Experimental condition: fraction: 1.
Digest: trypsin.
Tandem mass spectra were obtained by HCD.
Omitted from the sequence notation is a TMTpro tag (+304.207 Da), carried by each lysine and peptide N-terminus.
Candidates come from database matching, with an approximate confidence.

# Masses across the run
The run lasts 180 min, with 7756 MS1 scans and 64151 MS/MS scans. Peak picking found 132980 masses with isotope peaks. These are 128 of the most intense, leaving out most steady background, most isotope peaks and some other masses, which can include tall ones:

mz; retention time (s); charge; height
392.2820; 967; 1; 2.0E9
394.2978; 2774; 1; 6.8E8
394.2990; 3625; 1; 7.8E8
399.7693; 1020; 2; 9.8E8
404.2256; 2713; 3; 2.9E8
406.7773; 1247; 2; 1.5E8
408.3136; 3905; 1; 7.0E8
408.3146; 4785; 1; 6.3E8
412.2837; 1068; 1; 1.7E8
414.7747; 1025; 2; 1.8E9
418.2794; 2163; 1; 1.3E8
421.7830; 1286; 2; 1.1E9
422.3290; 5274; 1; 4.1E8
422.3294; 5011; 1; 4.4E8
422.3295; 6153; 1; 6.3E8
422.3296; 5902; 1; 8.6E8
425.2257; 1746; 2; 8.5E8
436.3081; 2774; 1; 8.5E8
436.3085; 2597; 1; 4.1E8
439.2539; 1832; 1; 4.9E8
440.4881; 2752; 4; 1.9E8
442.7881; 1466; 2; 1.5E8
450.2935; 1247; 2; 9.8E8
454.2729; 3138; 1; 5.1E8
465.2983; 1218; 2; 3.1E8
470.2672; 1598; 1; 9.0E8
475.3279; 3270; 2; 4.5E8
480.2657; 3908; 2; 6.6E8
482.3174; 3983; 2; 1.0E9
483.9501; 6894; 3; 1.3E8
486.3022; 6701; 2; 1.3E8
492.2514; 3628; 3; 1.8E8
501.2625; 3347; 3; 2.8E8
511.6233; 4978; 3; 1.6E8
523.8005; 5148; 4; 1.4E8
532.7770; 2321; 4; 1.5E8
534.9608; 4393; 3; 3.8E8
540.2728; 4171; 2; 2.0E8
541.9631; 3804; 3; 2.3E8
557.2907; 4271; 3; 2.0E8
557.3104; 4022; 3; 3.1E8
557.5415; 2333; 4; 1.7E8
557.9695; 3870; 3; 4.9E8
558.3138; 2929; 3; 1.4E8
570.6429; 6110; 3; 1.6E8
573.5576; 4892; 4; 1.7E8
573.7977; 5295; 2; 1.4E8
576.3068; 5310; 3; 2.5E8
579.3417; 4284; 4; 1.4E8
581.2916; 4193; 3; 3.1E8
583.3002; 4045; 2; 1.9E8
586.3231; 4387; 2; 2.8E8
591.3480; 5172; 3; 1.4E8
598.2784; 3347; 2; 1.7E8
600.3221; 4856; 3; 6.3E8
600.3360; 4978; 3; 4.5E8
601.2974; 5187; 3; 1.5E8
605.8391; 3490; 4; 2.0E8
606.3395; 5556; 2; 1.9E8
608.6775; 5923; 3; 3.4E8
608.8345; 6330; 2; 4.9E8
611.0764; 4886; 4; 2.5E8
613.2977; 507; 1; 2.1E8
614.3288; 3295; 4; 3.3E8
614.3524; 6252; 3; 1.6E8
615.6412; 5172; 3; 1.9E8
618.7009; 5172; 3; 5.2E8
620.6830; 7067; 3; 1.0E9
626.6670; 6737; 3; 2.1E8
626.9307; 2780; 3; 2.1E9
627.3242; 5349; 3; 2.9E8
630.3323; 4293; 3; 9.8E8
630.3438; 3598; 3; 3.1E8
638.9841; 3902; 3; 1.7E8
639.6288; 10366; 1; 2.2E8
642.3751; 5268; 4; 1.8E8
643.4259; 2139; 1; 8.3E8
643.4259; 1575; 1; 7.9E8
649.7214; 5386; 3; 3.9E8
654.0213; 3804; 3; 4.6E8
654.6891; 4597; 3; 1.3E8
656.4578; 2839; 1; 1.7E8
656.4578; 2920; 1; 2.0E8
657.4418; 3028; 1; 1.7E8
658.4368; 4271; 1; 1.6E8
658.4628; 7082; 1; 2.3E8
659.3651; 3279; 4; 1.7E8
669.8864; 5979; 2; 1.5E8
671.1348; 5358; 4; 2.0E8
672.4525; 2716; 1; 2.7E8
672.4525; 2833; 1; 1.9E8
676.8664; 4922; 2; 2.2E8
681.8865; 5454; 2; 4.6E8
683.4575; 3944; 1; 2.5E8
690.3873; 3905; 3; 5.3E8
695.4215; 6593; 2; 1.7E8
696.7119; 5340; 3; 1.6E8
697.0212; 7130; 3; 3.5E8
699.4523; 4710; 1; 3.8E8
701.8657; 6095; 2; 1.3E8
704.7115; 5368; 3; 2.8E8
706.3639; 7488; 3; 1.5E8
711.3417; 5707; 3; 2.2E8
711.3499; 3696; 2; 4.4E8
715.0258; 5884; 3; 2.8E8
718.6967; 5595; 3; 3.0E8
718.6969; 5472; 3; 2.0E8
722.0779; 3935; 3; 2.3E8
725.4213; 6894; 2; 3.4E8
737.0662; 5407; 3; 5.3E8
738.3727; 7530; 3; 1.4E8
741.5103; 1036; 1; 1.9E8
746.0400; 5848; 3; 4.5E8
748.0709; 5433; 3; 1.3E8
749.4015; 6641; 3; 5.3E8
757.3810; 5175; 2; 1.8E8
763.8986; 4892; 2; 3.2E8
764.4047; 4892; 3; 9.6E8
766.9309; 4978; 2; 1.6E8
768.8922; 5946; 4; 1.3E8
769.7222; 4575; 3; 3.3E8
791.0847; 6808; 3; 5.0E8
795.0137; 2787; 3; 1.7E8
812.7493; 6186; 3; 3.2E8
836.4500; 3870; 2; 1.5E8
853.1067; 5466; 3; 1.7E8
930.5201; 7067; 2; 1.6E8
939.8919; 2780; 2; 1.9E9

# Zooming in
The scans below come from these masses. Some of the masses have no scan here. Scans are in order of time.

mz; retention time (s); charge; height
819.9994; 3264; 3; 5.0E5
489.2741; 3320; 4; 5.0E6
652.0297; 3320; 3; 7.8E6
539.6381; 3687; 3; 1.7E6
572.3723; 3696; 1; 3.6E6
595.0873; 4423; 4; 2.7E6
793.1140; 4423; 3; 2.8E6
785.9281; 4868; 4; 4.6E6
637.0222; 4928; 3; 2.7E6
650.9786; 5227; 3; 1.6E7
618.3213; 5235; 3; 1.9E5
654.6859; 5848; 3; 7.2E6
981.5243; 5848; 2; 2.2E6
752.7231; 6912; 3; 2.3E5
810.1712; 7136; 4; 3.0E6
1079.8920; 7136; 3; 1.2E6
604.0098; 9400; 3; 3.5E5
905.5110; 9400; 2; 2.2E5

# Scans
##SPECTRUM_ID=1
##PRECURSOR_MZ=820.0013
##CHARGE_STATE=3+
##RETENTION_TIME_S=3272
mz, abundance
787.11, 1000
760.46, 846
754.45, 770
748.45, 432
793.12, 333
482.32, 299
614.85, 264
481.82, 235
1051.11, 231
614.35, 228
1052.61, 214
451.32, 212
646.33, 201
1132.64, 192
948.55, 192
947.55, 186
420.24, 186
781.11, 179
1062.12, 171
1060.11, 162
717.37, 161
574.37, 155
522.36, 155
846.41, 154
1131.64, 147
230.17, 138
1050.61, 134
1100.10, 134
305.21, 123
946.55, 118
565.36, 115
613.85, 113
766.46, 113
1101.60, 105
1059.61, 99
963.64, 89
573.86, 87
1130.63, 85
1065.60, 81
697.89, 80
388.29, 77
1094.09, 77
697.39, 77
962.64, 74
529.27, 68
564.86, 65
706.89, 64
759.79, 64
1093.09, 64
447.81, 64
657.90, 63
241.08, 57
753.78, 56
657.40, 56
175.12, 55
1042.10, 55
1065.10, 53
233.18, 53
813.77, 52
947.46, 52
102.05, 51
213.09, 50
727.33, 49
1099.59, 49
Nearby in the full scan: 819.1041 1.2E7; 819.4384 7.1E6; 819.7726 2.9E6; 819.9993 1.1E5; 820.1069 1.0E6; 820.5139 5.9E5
Sequences that fit:
#1 DPEAETQEETTS(+79.97)EGS(+79.97)IDR (0.30)
#2 DPEAETQEETT(+79.97)SEGS(+79.97)IDR (0.15)
#3 DPEAETQEET(+79.97)TSEGS(+79.97)IDR (0.10)
#4 another sequence or form (0.45)
These differ only in where the modification sits.
Peak labels (best match):
ion	m/z
immonium E	102.05
y1	175.12
tag ion	305.21
b1	420.24
y5-H3PO4	529.27
b3	646.33
b4	717.37
b5	846.41
b6	947.46

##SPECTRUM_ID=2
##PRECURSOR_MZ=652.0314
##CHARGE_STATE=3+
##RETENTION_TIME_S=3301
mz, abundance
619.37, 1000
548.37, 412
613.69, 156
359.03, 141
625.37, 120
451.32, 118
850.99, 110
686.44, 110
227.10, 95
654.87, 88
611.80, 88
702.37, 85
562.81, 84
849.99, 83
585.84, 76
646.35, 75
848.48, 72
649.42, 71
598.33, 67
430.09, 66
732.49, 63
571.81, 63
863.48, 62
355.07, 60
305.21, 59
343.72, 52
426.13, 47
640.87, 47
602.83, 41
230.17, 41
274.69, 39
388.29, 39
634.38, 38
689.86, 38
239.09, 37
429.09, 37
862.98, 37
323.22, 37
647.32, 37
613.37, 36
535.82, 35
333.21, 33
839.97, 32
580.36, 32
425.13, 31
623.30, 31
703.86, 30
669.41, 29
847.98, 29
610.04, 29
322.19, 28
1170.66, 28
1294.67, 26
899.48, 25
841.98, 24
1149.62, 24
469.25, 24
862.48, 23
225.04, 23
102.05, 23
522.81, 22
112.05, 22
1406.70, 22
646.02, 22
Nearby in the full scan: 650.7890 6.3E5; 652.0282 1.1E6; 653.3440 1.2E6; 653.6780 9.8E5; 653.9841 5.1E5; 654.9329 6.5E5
Sequences that fit:
#1 RRS(+79.97)PPEDAIPK (0.98)
Peak labels:
ion	m/z
immonium E	102.05
PE internal	227.10
y2++	274.69
tag ion	305.21
b3-H3PO4++	343.72
y1	451.32
y2	548.37
b7-H3PO4++	562.81
y8++	585.84
b8-H3PO4++	598.33
b7++	611.80
precursor-H3PO4+++	619.37
PPEDAI internal	623.30
precursor-H2O+++	646.02
precursor-NH3+++	646.35
b8++	647.32
b9-H3PO4++	654.87
b3-H3PO4	686.44
b9++	703.86
y4	732.49
y8	1170.66
b9	1406.70

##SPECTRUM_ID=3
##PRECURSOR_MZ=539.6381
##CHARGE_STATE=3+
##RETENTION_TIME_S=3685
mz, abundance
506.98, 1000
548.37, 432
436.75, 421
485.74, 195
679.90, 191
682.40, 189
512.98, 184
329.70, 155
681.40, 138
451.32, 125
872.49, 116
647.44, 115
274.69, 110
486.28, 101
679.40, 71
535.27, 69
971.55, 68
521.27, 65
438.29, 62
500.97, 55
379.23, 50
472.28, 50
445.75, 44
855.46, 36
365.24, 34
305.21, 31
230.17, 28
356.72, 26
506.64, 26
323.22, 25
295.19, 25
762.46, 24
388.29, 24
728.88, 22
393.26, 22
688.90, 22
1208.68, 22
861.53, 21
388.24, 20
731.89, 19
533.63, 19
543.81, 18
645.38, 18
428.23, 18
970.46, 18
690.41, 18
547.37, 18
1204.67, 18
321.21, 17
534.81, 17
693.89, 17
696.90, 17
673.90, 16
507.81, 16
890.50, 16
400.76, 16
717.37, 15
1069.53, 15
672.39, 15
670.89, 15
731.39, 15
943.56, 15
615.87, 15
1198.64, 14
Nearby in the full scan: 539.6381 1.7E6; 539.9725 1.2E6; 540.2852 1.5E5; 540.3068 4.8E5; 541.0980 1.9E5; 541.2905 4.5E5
Sequences that fit:
#1 RAGS(+79.97)VDVPK (0.99)
Peak labels:
ion	m/z
y2++	274.69
b3++	295.19
tag ion	305.21
b4-H3PO4++	329.70
b5-H3PO4++	379.23
b6-H3PO4++	436.75
y1	451.32
b6++	485.74
b7-H3PO4++	486.28
precursor-H3PO4+++	506.98
precursor-H2O+++	533.63
b8-H3PO4++	534.81
b7++	535.27
y2	548.37
y3	647.44
y4	762.46
y5	861.53
b6-H3PO4	872.49
b6	970.46
b7-H3PO4	971.55
b7	1069.53

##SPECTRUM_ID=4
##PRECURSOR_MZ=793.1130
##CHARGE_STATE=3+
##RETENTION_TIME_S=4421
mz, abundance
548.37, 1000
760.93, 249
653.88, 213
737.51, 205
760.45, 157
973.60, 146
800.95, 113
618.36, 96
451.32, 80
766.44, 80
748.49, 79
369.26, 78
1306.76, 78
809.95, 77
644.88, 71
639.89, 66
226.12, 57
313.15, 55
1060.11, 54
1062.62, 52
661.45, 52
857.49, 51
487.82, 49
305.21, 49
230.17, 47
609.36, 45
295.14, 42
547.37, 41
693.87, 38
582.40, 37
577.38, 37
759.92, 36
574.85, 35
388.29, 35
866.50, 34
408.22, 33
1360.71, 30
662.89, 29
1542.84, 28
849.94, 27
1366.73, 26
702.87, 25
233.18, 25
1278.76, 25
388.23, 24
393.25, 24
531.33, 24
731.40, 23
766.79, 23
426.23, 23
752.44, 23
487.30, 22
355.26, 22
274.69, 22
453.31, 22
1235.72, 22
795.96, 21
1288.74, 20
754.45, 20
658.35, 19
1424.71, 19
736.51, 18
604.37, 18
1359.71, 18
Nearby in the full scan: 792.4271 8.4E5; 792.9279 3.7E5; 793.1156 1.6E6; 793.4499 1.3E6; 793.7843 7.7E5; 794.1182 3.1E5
Sequences that fit:
#1 KPAS(+79.97)SSSAPQSIPK (0.90)
#2 KPASS(+79.97)SSAPQSIPK (0.05)
These differ only in where the modification sits.
Peak labels (best match):
ion	m/z
PQ internal	226.12
y2++	274.69
PQS-H2O internal	295.14
tag ion	305.21
PQS internal	313.15
b1++	369.26
PQSI internal	426.23
y1	451.32
b3++	453.31
y6++	487.30
b4-H3PO4++	487.82
b5-H3PO4++	531.33
y2	548.37
b6-H3PO4++	574.85
b7-H3PO4++	618.36
b8-H3PO4++	653.88
b7-H2O++	658.35
y3	661.45
b8-H2O++	693.87
b8++	702.87
b1	737.51
y4	748.49
precursor-H3PO4+++	760.45
b10-H3PO4++	766.44
b11-H3PO4++	809.95
b11-H2O++	849.94
b12-H3PO4++	866.50
y6	973.60
b7-H3PO4	1235.72
b8-H3PO4	1306.76
y13-H3PO4	1542.84

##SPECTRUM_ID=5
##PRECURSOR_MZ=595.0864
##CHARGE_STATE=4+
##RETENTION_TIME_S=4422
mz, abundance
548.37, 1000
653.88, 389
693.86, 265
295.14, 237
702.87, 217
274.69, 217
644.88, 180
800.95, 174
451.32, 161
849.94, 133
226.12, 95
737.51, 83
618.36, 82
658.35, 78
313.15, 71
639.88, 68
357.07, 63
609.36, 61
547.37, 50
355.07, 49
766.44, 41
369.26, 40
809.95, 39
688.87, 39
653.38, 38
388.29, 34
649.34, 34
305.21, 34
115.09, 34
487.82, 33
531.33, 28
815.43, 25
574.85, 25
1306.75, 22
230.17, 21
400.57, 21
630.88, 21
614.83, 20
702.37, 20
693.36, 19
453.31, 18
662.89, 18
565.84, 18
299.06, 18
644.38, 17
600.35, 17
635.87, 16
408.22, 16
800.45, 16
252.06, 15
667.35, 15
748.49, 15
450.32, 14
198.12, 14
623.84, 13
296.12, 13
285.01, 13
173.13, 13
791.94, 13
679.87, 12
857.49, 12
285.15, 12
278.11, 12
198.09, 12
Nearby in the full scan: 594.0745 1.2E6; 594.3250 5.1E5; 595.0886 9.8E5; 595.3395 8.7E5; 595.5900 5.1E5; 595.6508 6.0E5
The same neutral mass as scan 4, at another charge and at about the same time. The peaks in common include that scan's b1, b1++, b3++, b8++, y1, y2, y2++ and y4.
Sequences that fit:
#1 KPAS(+79.97)SSSAPQSIPK (0.90)
#2 KPASS(+79.97)SSAPQSIPK (0.05)
These differ only in where the modification sits.
Peak labels (best match):
ion	m/z
PQ-CO internal	198.12
PQ internal	226.12
y2++	274.69
PQS-H2O internal	295.14
tag ion	305.21
PQS internal	313.15
b1++	369.26
y1	451.32
b3++	453.31
b4-H3PO4++	487.82
b5-H3PO4++	531.33
y2	548.37
b6-H3PO4++	574.85
b6-H2O++	614.83
b7-H3PO4++	618.36
b6++	623.84
b8-H3PO4++	653.88
b7-H2O++	658.35
b7++	667.35
b8-H2O++	693.86
b8++	702.87
b1	737.51
y4	748.49
b10-H3PO4++	766.44
b11-H3PO4++	809.95
b10++	815.43
b11-H2O++	849.94
b8-H3PO4	1306.75

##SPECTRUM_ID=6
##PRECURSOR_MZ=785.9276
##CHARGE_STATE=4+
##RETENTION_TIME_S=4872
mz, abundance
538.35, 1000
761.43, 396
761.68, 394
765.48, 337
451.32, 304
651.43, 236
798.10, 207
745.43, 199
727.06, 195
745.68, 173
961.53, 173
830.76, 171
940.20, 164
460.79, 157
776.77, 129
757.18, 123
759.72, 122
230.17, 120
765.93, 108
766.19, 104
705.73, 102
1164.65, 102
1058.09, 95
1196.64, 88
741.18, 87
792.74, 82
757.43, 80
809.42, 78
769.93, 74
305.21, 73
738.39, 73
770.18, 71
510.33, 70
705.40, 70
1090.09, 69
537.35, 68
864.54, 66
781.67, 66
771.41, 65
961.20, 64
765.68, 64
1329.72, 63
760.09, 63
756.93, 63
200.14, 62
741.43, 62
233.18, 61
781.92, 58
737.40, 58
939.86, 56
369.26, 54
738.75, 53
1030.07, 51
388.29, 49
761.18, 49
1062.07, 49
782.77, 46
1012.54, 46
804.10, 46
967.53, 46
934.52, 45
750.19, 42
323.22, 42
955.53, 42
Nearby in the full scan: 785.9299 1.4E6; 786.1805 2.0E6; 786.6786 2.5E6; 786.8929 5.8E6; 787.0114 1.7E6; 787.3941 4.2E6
Sequences that fit:
#1 KNS(+79.97)VSINRPAM(+15.99)SASEVNISK (0.90)
Peak labels:
ion	m/z
tag ion	305.21
b1++	369.26
y1	451.32
b3-H3PO4++	460.79
b4-H3PO4++	510.33
y2	538.35
y3	651.43
b15+++	759.72
precursor-H3PO4++++	761.43
precursor-H3PO4++++ M+1	761.68
y4	765.48
precursor-CH4SO++++	769.93
precursor-CH4SO++++ M+1	770.18
precursor-NH3++++	781.67
precursor-NH3++++ M+1	781.92
b16+++	792.74
b17+++	830.76
y5	864.54
y16++	1012.54
y17-CH4SO++	1030.07
y17++	1062.07
b15-H3PO4++	1090.09
b17-H3PO4++	1196.64

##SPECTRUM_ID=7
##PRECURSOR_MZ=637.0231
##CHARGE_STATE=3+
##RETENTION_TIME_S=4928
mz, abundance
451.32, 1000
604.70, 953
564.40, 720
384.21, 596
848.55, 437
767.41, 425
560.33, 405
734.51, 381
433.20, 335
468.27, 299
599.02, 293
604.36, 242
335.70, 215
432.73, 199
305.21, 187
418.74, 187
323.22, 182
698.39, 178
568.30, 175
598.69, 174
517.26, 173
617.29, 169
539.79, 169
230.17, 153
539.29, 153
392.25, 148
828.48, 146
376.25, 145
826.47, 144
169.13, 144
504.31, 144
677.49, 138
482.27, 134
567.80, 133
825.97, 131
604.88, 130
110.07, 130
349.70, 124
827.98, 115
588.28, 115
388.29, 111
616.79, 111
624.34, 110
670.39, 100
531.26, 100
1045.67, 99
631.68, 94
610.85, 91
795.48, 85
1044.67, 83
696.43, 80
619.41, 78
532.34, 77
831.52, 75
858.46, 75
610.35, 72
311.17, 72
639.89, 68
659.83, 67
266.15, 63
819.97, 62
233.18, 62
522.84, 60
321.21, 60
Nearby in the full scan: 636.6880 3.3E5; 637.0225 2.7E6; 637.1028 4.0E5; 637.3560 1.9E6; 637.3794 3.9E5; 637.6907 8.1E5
Sequences that fit:
#1 AQGHS(+79.97)PVNGLLK (0.99)
Peak labels:
ion	m/z
immonium H	110.07
tag ion	305.21
PVN internal	311.17
b4++	349.70
b1	376.25
b5-H3PO4++	384.21
b6-H3PO4++	432.73
b5++	433.20
y1	451.32
b7-H3PO4++	482.27
b2	504.31
y7++	522.84
b7++	531.26
b8-H3PO4++	539.29
b8-H3PO4++ M+1	539.79
y2	564.40
b9-H3PO4++	567.80
b9-H3PO4++ M+1	568.30
b8++	588.28
precursor-H3PO4+++	604.36
b9++	616.79
b10-H3PO4++	624.34
a4	670.39
y3	677.49
b4	698.39
y4	734.51
y11++	767.41
y5-NH3	831.52
y5	848.55
y7	1044.67
y7 M+1	1045.67

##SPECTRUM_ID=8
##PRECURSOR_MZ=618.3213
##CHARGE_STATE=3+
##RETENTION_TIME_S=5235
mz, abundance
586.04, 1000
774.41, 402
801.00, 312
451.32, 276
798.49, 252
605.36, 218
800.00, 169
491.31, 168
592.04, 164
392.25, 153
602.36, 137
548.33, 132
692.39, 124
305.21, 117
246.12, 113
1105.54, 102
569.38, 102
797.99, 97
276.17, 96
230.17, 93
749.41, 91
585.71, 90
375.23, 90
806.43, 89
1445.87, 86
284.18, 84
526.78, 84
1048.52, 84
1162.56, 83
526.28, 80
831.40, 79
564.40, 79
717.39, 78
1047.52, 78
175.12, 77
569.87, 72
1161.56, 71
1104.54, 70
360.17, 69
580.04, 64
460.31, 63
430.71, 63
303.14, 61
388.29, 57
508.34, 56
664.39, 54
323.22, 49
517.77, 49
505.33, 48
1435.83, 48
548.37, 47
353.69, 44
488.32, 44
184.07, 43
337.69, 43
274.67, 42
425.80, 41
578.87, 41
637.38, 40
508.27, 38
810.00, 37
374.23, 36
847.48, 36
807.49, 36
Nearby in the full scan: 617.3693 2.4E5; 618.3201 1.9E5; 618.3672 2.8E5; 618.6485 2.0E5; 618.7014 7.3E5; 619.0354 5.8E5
Sequences that fit:
#1 SVGGSGGGS(-18.01)FGDNLVTR (0.85)
#2 another sequence or form (0.15)
Peak labels:
ion	m/z
y1	175.12
GGS(-18.01) internal	184.07
y2	276.17
tag ion	305.21
y3	375.23
b1	392.25
y4	488.32
b2	491.31
b3	548.33
y5	602.36
b4	605.36
a5	664.39
b5	692.39
y6	717.39
b6	749.41
y7	774.41
b7	806.43
y10	1047.52
y10 M+1	1048.52
y11	1104.54
y12	1161.56
y12 M+1	1162.56

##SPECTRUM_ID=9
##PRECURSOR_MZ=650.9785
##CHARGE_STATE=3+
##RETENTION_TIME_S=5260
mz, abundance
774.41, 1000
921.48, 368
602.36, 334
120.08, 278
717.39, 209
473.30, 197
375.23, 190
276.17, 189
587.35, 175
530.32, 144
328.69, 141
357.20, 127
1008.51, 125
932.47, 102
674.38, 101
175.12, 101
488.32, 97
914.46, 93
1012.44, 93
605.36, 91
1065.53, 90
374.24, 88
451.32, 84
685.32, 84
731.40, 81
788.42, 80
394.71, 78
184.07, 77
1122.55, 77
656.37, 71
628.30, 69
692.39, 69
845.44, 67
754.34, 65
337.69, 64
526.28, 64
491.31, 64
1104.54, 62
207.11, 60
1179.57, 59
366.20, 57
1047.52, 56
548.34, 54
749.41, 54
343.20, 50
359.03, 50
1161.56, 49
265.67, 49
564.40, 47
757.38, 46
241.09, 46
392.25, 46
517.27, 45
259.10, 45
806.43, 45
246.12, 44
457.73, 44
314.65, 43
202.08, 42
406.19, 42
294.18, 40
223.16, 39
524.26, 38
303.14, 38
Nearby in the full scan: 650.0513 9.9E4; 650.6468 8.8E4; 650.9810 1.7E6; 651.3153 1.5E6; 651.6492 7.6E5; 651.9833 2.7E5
Sequences that fit: unknown

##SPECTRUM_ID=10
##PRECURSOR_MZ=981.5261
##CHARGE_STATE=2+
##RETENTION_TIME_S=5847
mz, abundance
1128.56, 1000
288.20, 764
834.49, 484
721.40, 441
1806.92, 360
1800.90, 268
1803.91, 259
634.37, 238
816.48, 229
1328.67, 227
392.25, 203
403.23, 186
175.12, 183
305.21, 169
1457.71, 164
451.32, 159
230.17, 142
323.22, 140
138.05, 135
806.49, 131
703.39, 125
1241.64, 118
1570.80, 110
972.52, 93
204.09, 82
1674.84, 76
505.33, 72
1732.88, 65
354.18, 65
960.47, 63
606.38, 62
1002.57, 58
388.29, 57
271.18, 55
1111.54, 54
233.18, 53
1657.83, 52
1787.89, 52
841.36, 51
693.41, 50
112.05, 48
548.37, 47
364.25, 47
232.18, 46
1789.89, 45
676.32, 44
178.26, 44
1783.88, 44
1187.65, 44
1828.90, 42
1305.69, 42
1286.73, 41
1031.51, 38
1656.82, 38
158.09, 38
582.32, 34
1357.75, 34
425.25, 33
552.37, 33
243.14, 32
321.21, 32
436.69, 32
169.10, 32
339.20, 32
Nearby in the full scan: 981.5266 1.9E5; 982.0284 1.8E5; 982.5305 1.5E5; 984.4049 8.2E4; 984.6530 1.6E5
Sequences that fit:
#1 SLESIPAGQVASDDLR (0.99)
Peak labels:
ion	m/z
y1-NH3	158.09
PA internal	169.10
y1	175.12
y2-NH3	271.18
y2	288.20
tag ion	305.21
IPAG internal	339.20
PAGQ internal	354.18
a1	364.25
b1	392.25
y3	403.23
b2	505.33
a3	606.38
b3	634.37
y6	676.32
a4	693.41
b4-H2O	703.39
b4	721.40
a5	806.49
b5-H2O	816.48
b5	834.49
y9	960.47
precursor-H2O++	972.52
b7	1002.57
y10	1031.51
y11-NH3	1111.54
y11	1128.56
b9	1187.65
y12	1241.64
b10	1286.73
y13	1328.67
y14	1457.71
y15	1570.80
b14	1674.84

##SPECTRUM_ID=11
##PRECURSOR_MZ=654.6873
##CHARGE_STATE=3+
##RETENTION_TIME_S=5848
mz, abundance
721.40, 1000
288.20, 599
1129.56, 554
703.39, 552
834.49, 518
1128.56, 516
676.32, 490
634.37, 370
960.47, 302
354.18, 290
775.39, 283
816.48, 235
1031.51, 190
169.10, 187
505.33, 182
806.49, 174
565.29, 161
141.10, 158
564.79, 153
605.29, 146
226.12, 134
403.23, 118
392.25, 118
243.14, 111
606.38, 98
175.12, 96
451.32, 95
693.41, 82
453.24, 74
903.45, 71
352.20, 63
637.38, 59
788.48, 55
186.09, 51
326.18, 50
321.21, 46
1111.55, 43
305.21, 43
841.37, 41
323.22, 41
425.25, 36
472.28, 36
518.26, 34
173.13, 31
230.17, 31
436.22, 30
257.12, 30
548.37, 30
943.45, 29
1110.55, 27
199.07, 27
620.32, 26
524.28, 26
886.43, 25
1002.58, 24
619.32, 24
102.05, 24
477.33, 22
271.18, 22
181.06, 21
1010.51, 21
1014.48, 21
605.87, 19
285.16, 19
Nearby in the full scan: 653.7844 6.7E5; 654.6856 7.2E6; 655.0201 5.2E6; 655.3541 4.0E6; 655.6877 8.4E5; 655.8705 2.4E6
Same neutral mass as scan 10, at another charge and at about the same time. Shared peaks include that scan's b7, y1, y2, y3, y6, y9, y10 and y11.
Sequences that fit:
#1 SLESIPAGQVASDDLR (0.99)
Peak labels:
ion	m/z
immonium E	102.05
PA-CO internal	141.10
PA internal	169.10
y1	175.12
GQ internal	186.09
PAG internal	226.12
AGQ internal	257.12
y2-NH3	271.18
GQV internal	285.16
y2	288.20
tag ion	305.21
PAGQ internal	354.18
b1	392.25
y3	403.23
PAGQV internal	453.24
a2	477.33
b2	505.33
y4	518.26
PAGQVA internal	524.28
y11++	564.79
y11++ M+1	565.29
y5	605.29
a3	606.38
b3	634.37
y6	676.32
a4	693.41
b4-H2O	703.39
b4	721.40
y7	775.39
a5	806.49
b5-H2O	816.48
b5	834.49
y8-NH3	886.43
y8	903.45
y9-NH3	943.45
y9	960.47
b7	1002.58
y10-NH3	1014.48
y10	1031.51
y11-H2O	1110.55
y11-NH3	1111.55
y11	1128.56
y11 M+1	1129.56

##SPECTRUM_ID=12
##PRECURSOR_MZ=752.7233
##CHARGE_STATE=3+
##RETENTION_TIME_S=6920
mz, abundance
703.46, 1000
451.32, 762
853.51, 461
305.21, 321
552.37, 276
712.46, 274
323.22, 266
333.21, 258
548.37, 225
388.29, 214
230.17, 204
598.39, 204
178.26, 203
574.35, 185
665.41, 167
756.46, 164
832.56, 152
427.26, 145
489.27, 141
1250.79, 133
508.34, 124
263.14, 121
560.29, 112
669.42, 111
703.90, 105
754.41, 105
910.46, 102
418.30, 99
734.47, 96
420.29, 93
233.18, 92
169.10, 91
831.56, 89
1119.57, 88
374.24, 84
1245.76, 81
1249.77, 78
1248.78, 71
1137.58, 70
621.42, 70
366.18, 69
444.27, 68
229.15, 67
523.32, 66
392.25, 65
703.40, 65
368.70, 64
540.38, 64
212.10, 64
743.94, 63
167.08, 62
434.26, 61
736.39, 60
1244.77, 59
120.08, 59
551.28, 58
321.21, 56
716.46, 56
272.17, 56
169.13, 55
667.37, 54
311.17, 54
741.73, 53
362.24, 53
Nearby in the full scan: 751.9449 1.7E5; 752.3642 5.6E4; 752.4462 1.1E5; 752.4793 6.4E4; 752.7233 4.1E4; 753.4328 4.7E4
Sequences that fit:
#1 GFGTSS(+79.97)SLNPAPSAFK (0.40)
#2 GFGTSSS(+79.97)LNPAPSAFK (0.40)
#3 GFGTS(+79.97)SSLNPAPSAFK (0.20)
These differ only in where the modification sits.
Peak labels (best match):
ion	m/z
immonium F	120.08
tag ion	305.21
b1	362.24
y5++	427.26
y1	451.32
y2	598.39
b4	667.37
y3	669.42
b5-H2O	736.39
b5	754.41
y4	756.46
y5	853.51
b7-H3PO4	910.46
b9-H3PO4	1137.58

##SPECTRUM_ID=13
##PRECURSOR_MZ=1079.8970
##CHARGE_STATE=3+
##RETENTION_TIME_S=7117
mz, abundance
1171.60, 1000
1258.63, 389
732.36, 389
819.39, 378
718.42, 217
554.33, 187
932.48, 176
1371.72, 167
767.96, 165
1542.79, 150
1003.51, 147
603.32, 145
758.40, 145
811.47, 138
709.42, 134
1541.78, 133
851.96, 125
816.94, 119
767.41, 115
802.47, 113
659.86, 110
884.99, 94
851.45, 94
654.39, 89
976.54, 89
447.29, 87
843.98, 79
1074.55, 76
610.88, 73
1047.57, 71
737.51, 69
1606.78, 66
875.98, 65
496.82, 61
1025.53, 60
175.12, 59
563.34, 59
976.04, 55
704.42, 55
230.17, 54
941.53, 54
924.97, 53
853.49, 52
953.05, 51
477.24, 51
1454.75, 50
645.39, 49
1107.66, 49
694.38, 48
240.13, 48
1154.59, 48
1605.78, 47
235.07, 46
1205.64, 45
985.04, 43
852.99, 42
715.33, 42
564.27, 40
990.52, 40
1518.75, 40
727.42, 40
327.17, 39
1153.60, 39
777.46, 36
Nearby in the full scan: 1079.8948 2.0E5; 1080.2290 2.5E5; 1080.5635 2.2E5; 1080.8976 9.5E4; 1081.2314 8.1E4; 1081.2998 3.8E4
Sequences that fit:
#1 KSS(+79.97)VDLSQVSM(+15.99)LSPAALSPASSSQR (0.55)
#2 KS(+79.97)SVDLSQVSM(+15.99)LSPAALSPASSSQR (0.45)
These differ only in where the modification sits.
Peak labels (best match):
ion	m/z
y1	175.12
SM(+15.99) internal	235.07
PAA internal	240.13
SPAA internal	327.17
b3-H3PO4++	447.29
y4	477.24
b4-H3PO4++	496.82
b5-H3PO4++	554.33
y5	564.27
b5++	603.32
b6-H3PO4++	610.88
b7-H3PO4++	654.39
b6++	659.86
b7-H2O++	694.38
y7-NH3	715.33
b8-H3PO4++	718.42
y7	732.36
b1	737.51
b8-H2O++	758.40
b8++	767.41
b9-H3PO4++	767.96
b10-H3PO4++	811.47
b9++	816.94
y8	819.39
b10-H2O++	851.45
b10-H2O++ M+1	851.96
b11-H3PO4++	884.99
b11-H2O++	924.97
y9	932.48
b12-H3PO4++	941.53
b13-H3PO4++	985.04
b12++	990.52
y10	1003.51
y11	1074.55
b5-H3PO4	1107.66
b16++	1153.60
y12	1171.60
b5	1205.64
y13	1258.63
y14	1371.72
y15-CH4SO	1454.75
y15	1518.75
y16-CH4SO	1541.78
y16-CH4SO M+1	1542.79
y16	1605.78
y16 M+1	1606.78

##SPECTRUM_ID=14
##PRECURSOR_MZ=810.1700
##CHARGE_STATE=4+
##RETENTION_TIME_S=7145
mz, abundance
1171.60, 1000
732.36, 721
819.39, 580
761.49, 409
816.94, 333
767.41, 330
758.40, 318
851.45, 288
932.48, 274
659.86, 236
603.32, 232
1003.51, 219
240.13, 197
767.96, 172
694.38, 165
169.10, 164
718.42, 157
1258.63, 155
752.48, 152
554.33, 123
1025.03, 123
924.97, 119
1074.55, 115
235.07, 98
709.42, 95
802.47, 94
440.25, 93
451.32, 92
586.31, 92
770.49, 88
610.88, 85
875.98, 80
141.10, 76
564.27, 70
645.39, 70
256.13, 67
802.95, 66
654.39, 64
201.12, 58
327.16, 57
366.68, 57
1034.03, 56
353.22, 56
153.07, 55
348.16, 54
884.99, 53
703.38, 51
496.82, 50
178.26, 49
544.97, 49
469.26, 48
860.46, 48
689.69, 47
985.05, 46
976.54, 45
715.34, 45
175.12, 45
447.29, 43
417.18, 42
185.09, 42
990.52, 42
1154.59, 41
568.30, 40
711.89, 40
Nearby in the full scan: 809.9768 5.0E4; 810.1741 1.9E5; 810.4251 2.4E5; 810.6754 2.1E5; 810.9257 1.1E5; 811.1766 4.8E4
Sequences that fit:
#1 KS(+79.97)SVDLSQVSM(+15.99)LSPAALSPASSSQR (0.50)
#2 KSS(+79.97)VDLSQVSM(+15.99)LSPAALSPASSSQR (0.50)
These differ only in where the modification sits.
Peak labels (best match):
ion	m/z
PA-CO internal	141.10
PA internal	169.10
y1	175.12
SP internal	185.09
LS internal	201.12
SM(+15.99) internal	235.07
PAA internal	240.13
SPA internal	256.13
SPAA internal	327.16
SM(+15.99)L internal	348.16
PAAL internal	353.22
y7++	366.68
PAALS internal	440.25
b3-H3PO4++	447.29
b4-H3PO4++	496.82
b5-H3PO4++	554.33
y5	564.27
y12++	586.31
b5++	603.32
b6-H3PO4++	610.88
b7-H3PO4++	654.39
b6++	659.86
b7-H2O++	694.38
b7++	703.38
y7-NH3	715.34
b8-H3PO4++	718.42
y7	732.36
b8-H2O++	758.40
b8++	767.41
b9-H3PO4++	767.96
b9++	816.94
y8	819.39
b10-H2O++	851.45
b10++	860.46
b11-H3PO4++	884.99
b11-H2O++	924.97
y9	932.48
b13-H3PO4++	985.05
b12++	990.52
y10	1003.51
b13-H2O++	1025.03
b13++	1034.03
y11	1074.55
y12-NH3	1154.59
y12	1171.60
y13	1258.63

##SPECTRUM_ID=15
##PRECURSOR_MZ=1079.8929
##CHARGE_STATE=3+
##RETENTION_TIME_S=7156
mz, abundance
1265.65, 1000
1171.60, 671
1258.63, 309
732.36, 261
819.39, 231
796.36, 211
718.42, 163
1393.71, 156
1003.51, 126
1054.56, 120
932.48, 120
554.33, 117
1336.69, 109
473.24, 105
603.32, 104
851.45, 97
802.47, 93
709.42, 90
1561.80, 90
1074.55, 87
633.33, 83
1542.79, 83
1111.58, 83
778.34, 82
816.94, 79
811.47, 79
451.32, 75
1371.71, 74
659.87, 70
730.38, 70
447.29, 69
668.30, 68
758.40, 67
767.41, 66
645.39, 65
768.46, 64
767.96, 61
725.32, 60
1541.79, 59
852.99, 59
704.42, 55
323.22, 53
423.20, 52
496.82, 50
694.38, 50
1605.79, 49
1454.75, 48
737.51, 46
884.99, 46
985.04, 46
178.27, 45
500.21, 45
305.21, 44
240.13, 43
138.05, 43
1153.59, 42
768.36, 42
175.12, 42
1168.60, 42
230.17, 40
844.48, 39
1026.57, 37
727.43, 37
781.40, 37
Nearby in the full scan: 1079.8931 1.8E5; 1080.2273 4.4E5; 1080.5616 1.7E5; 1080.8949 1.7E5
Sequences that fit:
#1 KSS(+79.97)VDLSQVSM(+15.99)LSPAALSPASSSQR (0.55)
#2 KS(+79.97)SVDLSQVSM(+15.99)LSPAALSPASSSQR (0.45)
These differ only in where the modification sits.
Peak labels (best match):
ion	m/z
y1	175.12
PAA internal	240.13
tag ion	305.21
b3-H3PO4++	447.29
b4-H3PO4++	496.82
b5-H3PO4++	554.33
b5++	603.32
b6++	659.87
b7-H2O++	694.38
b8-H3PO4++	718.42
y7	732.36
b1	737.51
b8-H2O++	758.40
b8++	767.41
b9-H3PO4++	767.96
b9-H3PO4++ M+1	768.46
b10-H3PO4++	811.47
b9++	816.94
y8	819.39
b10-H2O++	851.45
b11-H3PO4++	884.99
y9	932.48
b13-H3PO4++	985.04
y10	1003.51
y11	1074.55
b16++	1153.59
y12	1171.60
y13	1258.63
y14	1371.71
y15-CH4SO	1454.75
y16-CH4SO	1541.79
y16-CH4SO M+1	1542.79
y16	1605.79

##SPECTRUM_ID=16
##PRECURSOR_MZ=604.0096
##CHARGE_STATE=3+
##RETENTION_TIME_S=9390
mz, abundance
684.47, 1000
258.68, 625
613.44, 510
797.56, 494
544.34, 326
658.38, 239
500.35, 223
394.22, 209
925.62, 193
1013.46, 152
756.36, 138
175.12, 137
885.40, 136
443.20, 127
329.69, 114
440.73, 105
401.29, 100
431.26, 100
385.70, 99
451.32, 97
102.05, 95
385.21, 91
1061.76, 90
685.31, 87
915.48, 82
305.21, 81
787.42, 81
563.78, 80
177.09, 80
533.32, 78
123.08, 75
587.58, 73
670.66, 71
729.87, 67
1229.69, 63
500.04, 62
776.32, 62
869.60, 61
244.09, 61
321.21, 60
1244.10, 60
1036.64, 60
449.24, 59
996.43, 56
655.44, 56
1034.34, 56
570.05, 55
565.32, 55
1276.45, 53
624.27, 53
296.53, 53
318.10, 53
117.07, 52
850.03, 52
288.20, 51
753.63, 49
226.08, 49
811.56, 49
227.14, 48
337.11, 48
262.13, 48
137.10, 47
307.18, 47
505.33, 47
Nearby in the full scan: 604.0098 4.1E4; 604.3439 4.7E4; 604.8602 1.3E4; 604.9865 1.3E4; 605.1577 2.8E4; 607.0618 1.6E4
Sequences that fit:
#1 GS(+79.97)LNEQIALVLIR (0.98)
Peak labels:
ion	m/z
immonium E	102.05
y1	175.12
NE-H2O internal	226.08
NE internal	244.09
y2	288.20
tag ion	305.21
y3	401.29
b2-H3PO4	431.26
y4	500.35
b3-H3PO4	544.34
y5	613.44
b4-H3PO4	658.38
y6	684.47
b4	756.36
b5-H3PO4	787.42
y7	797.56
b5	885.40
b6-H3PO4	915.48
y8	925.62
b6-NH3	996.43
b6	1013.46
y9-H2O	1036.64

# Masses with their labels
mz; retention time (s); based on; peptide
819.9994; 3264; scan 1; DPEAETQEETTS(+79.97)EGS(+79.97)IDR (only a guess)
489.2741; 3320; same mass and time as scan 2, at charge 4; RRS(+79.97)PPEDAIPK
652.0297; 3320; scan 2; RRS(+79.97)PPEDAIPK
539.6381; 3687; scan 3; RAGS(+79.97)VDVPK
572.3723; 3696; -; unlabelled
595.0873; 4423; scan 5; KPAS(+79.97)SSSAPQSIPK (site uncertain)
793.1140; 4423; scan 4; KPAS(+79.97)SSSAPQSIPK (site uncertain)
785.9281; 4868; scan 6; KNS(+79.97)VSINRPAM(+15.99)SASEVNISK
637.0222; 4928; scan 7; AQGHS(+79.97)PVNGLLK
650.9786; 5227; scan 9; unlabelled
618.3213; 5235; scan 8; SVGGSGGGS(-18.01)FGDNLVTR
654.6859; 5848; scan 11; SLESIPAGQVASDDLR
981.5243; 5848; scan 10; SLESIPAGQVASDDLR
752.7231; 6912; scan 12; GFGTSS(+79.97)SLNPAPSAFK (site uncertain)
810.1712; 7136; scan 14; KS(+79.97)SVDLSQVSM(+15.99)LSPAALSPASSSQR (site uncertain)
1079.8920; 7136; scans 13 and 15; KSS(+79.97)VDLSQVSM(+15.99)LSPAALSPASSSQR (site uncertain)
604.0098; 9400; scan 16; GS(+79.97)LNEQIALVLIR
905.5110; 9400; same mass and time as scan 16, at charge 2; GS(+79.97)LNEQIALVLIR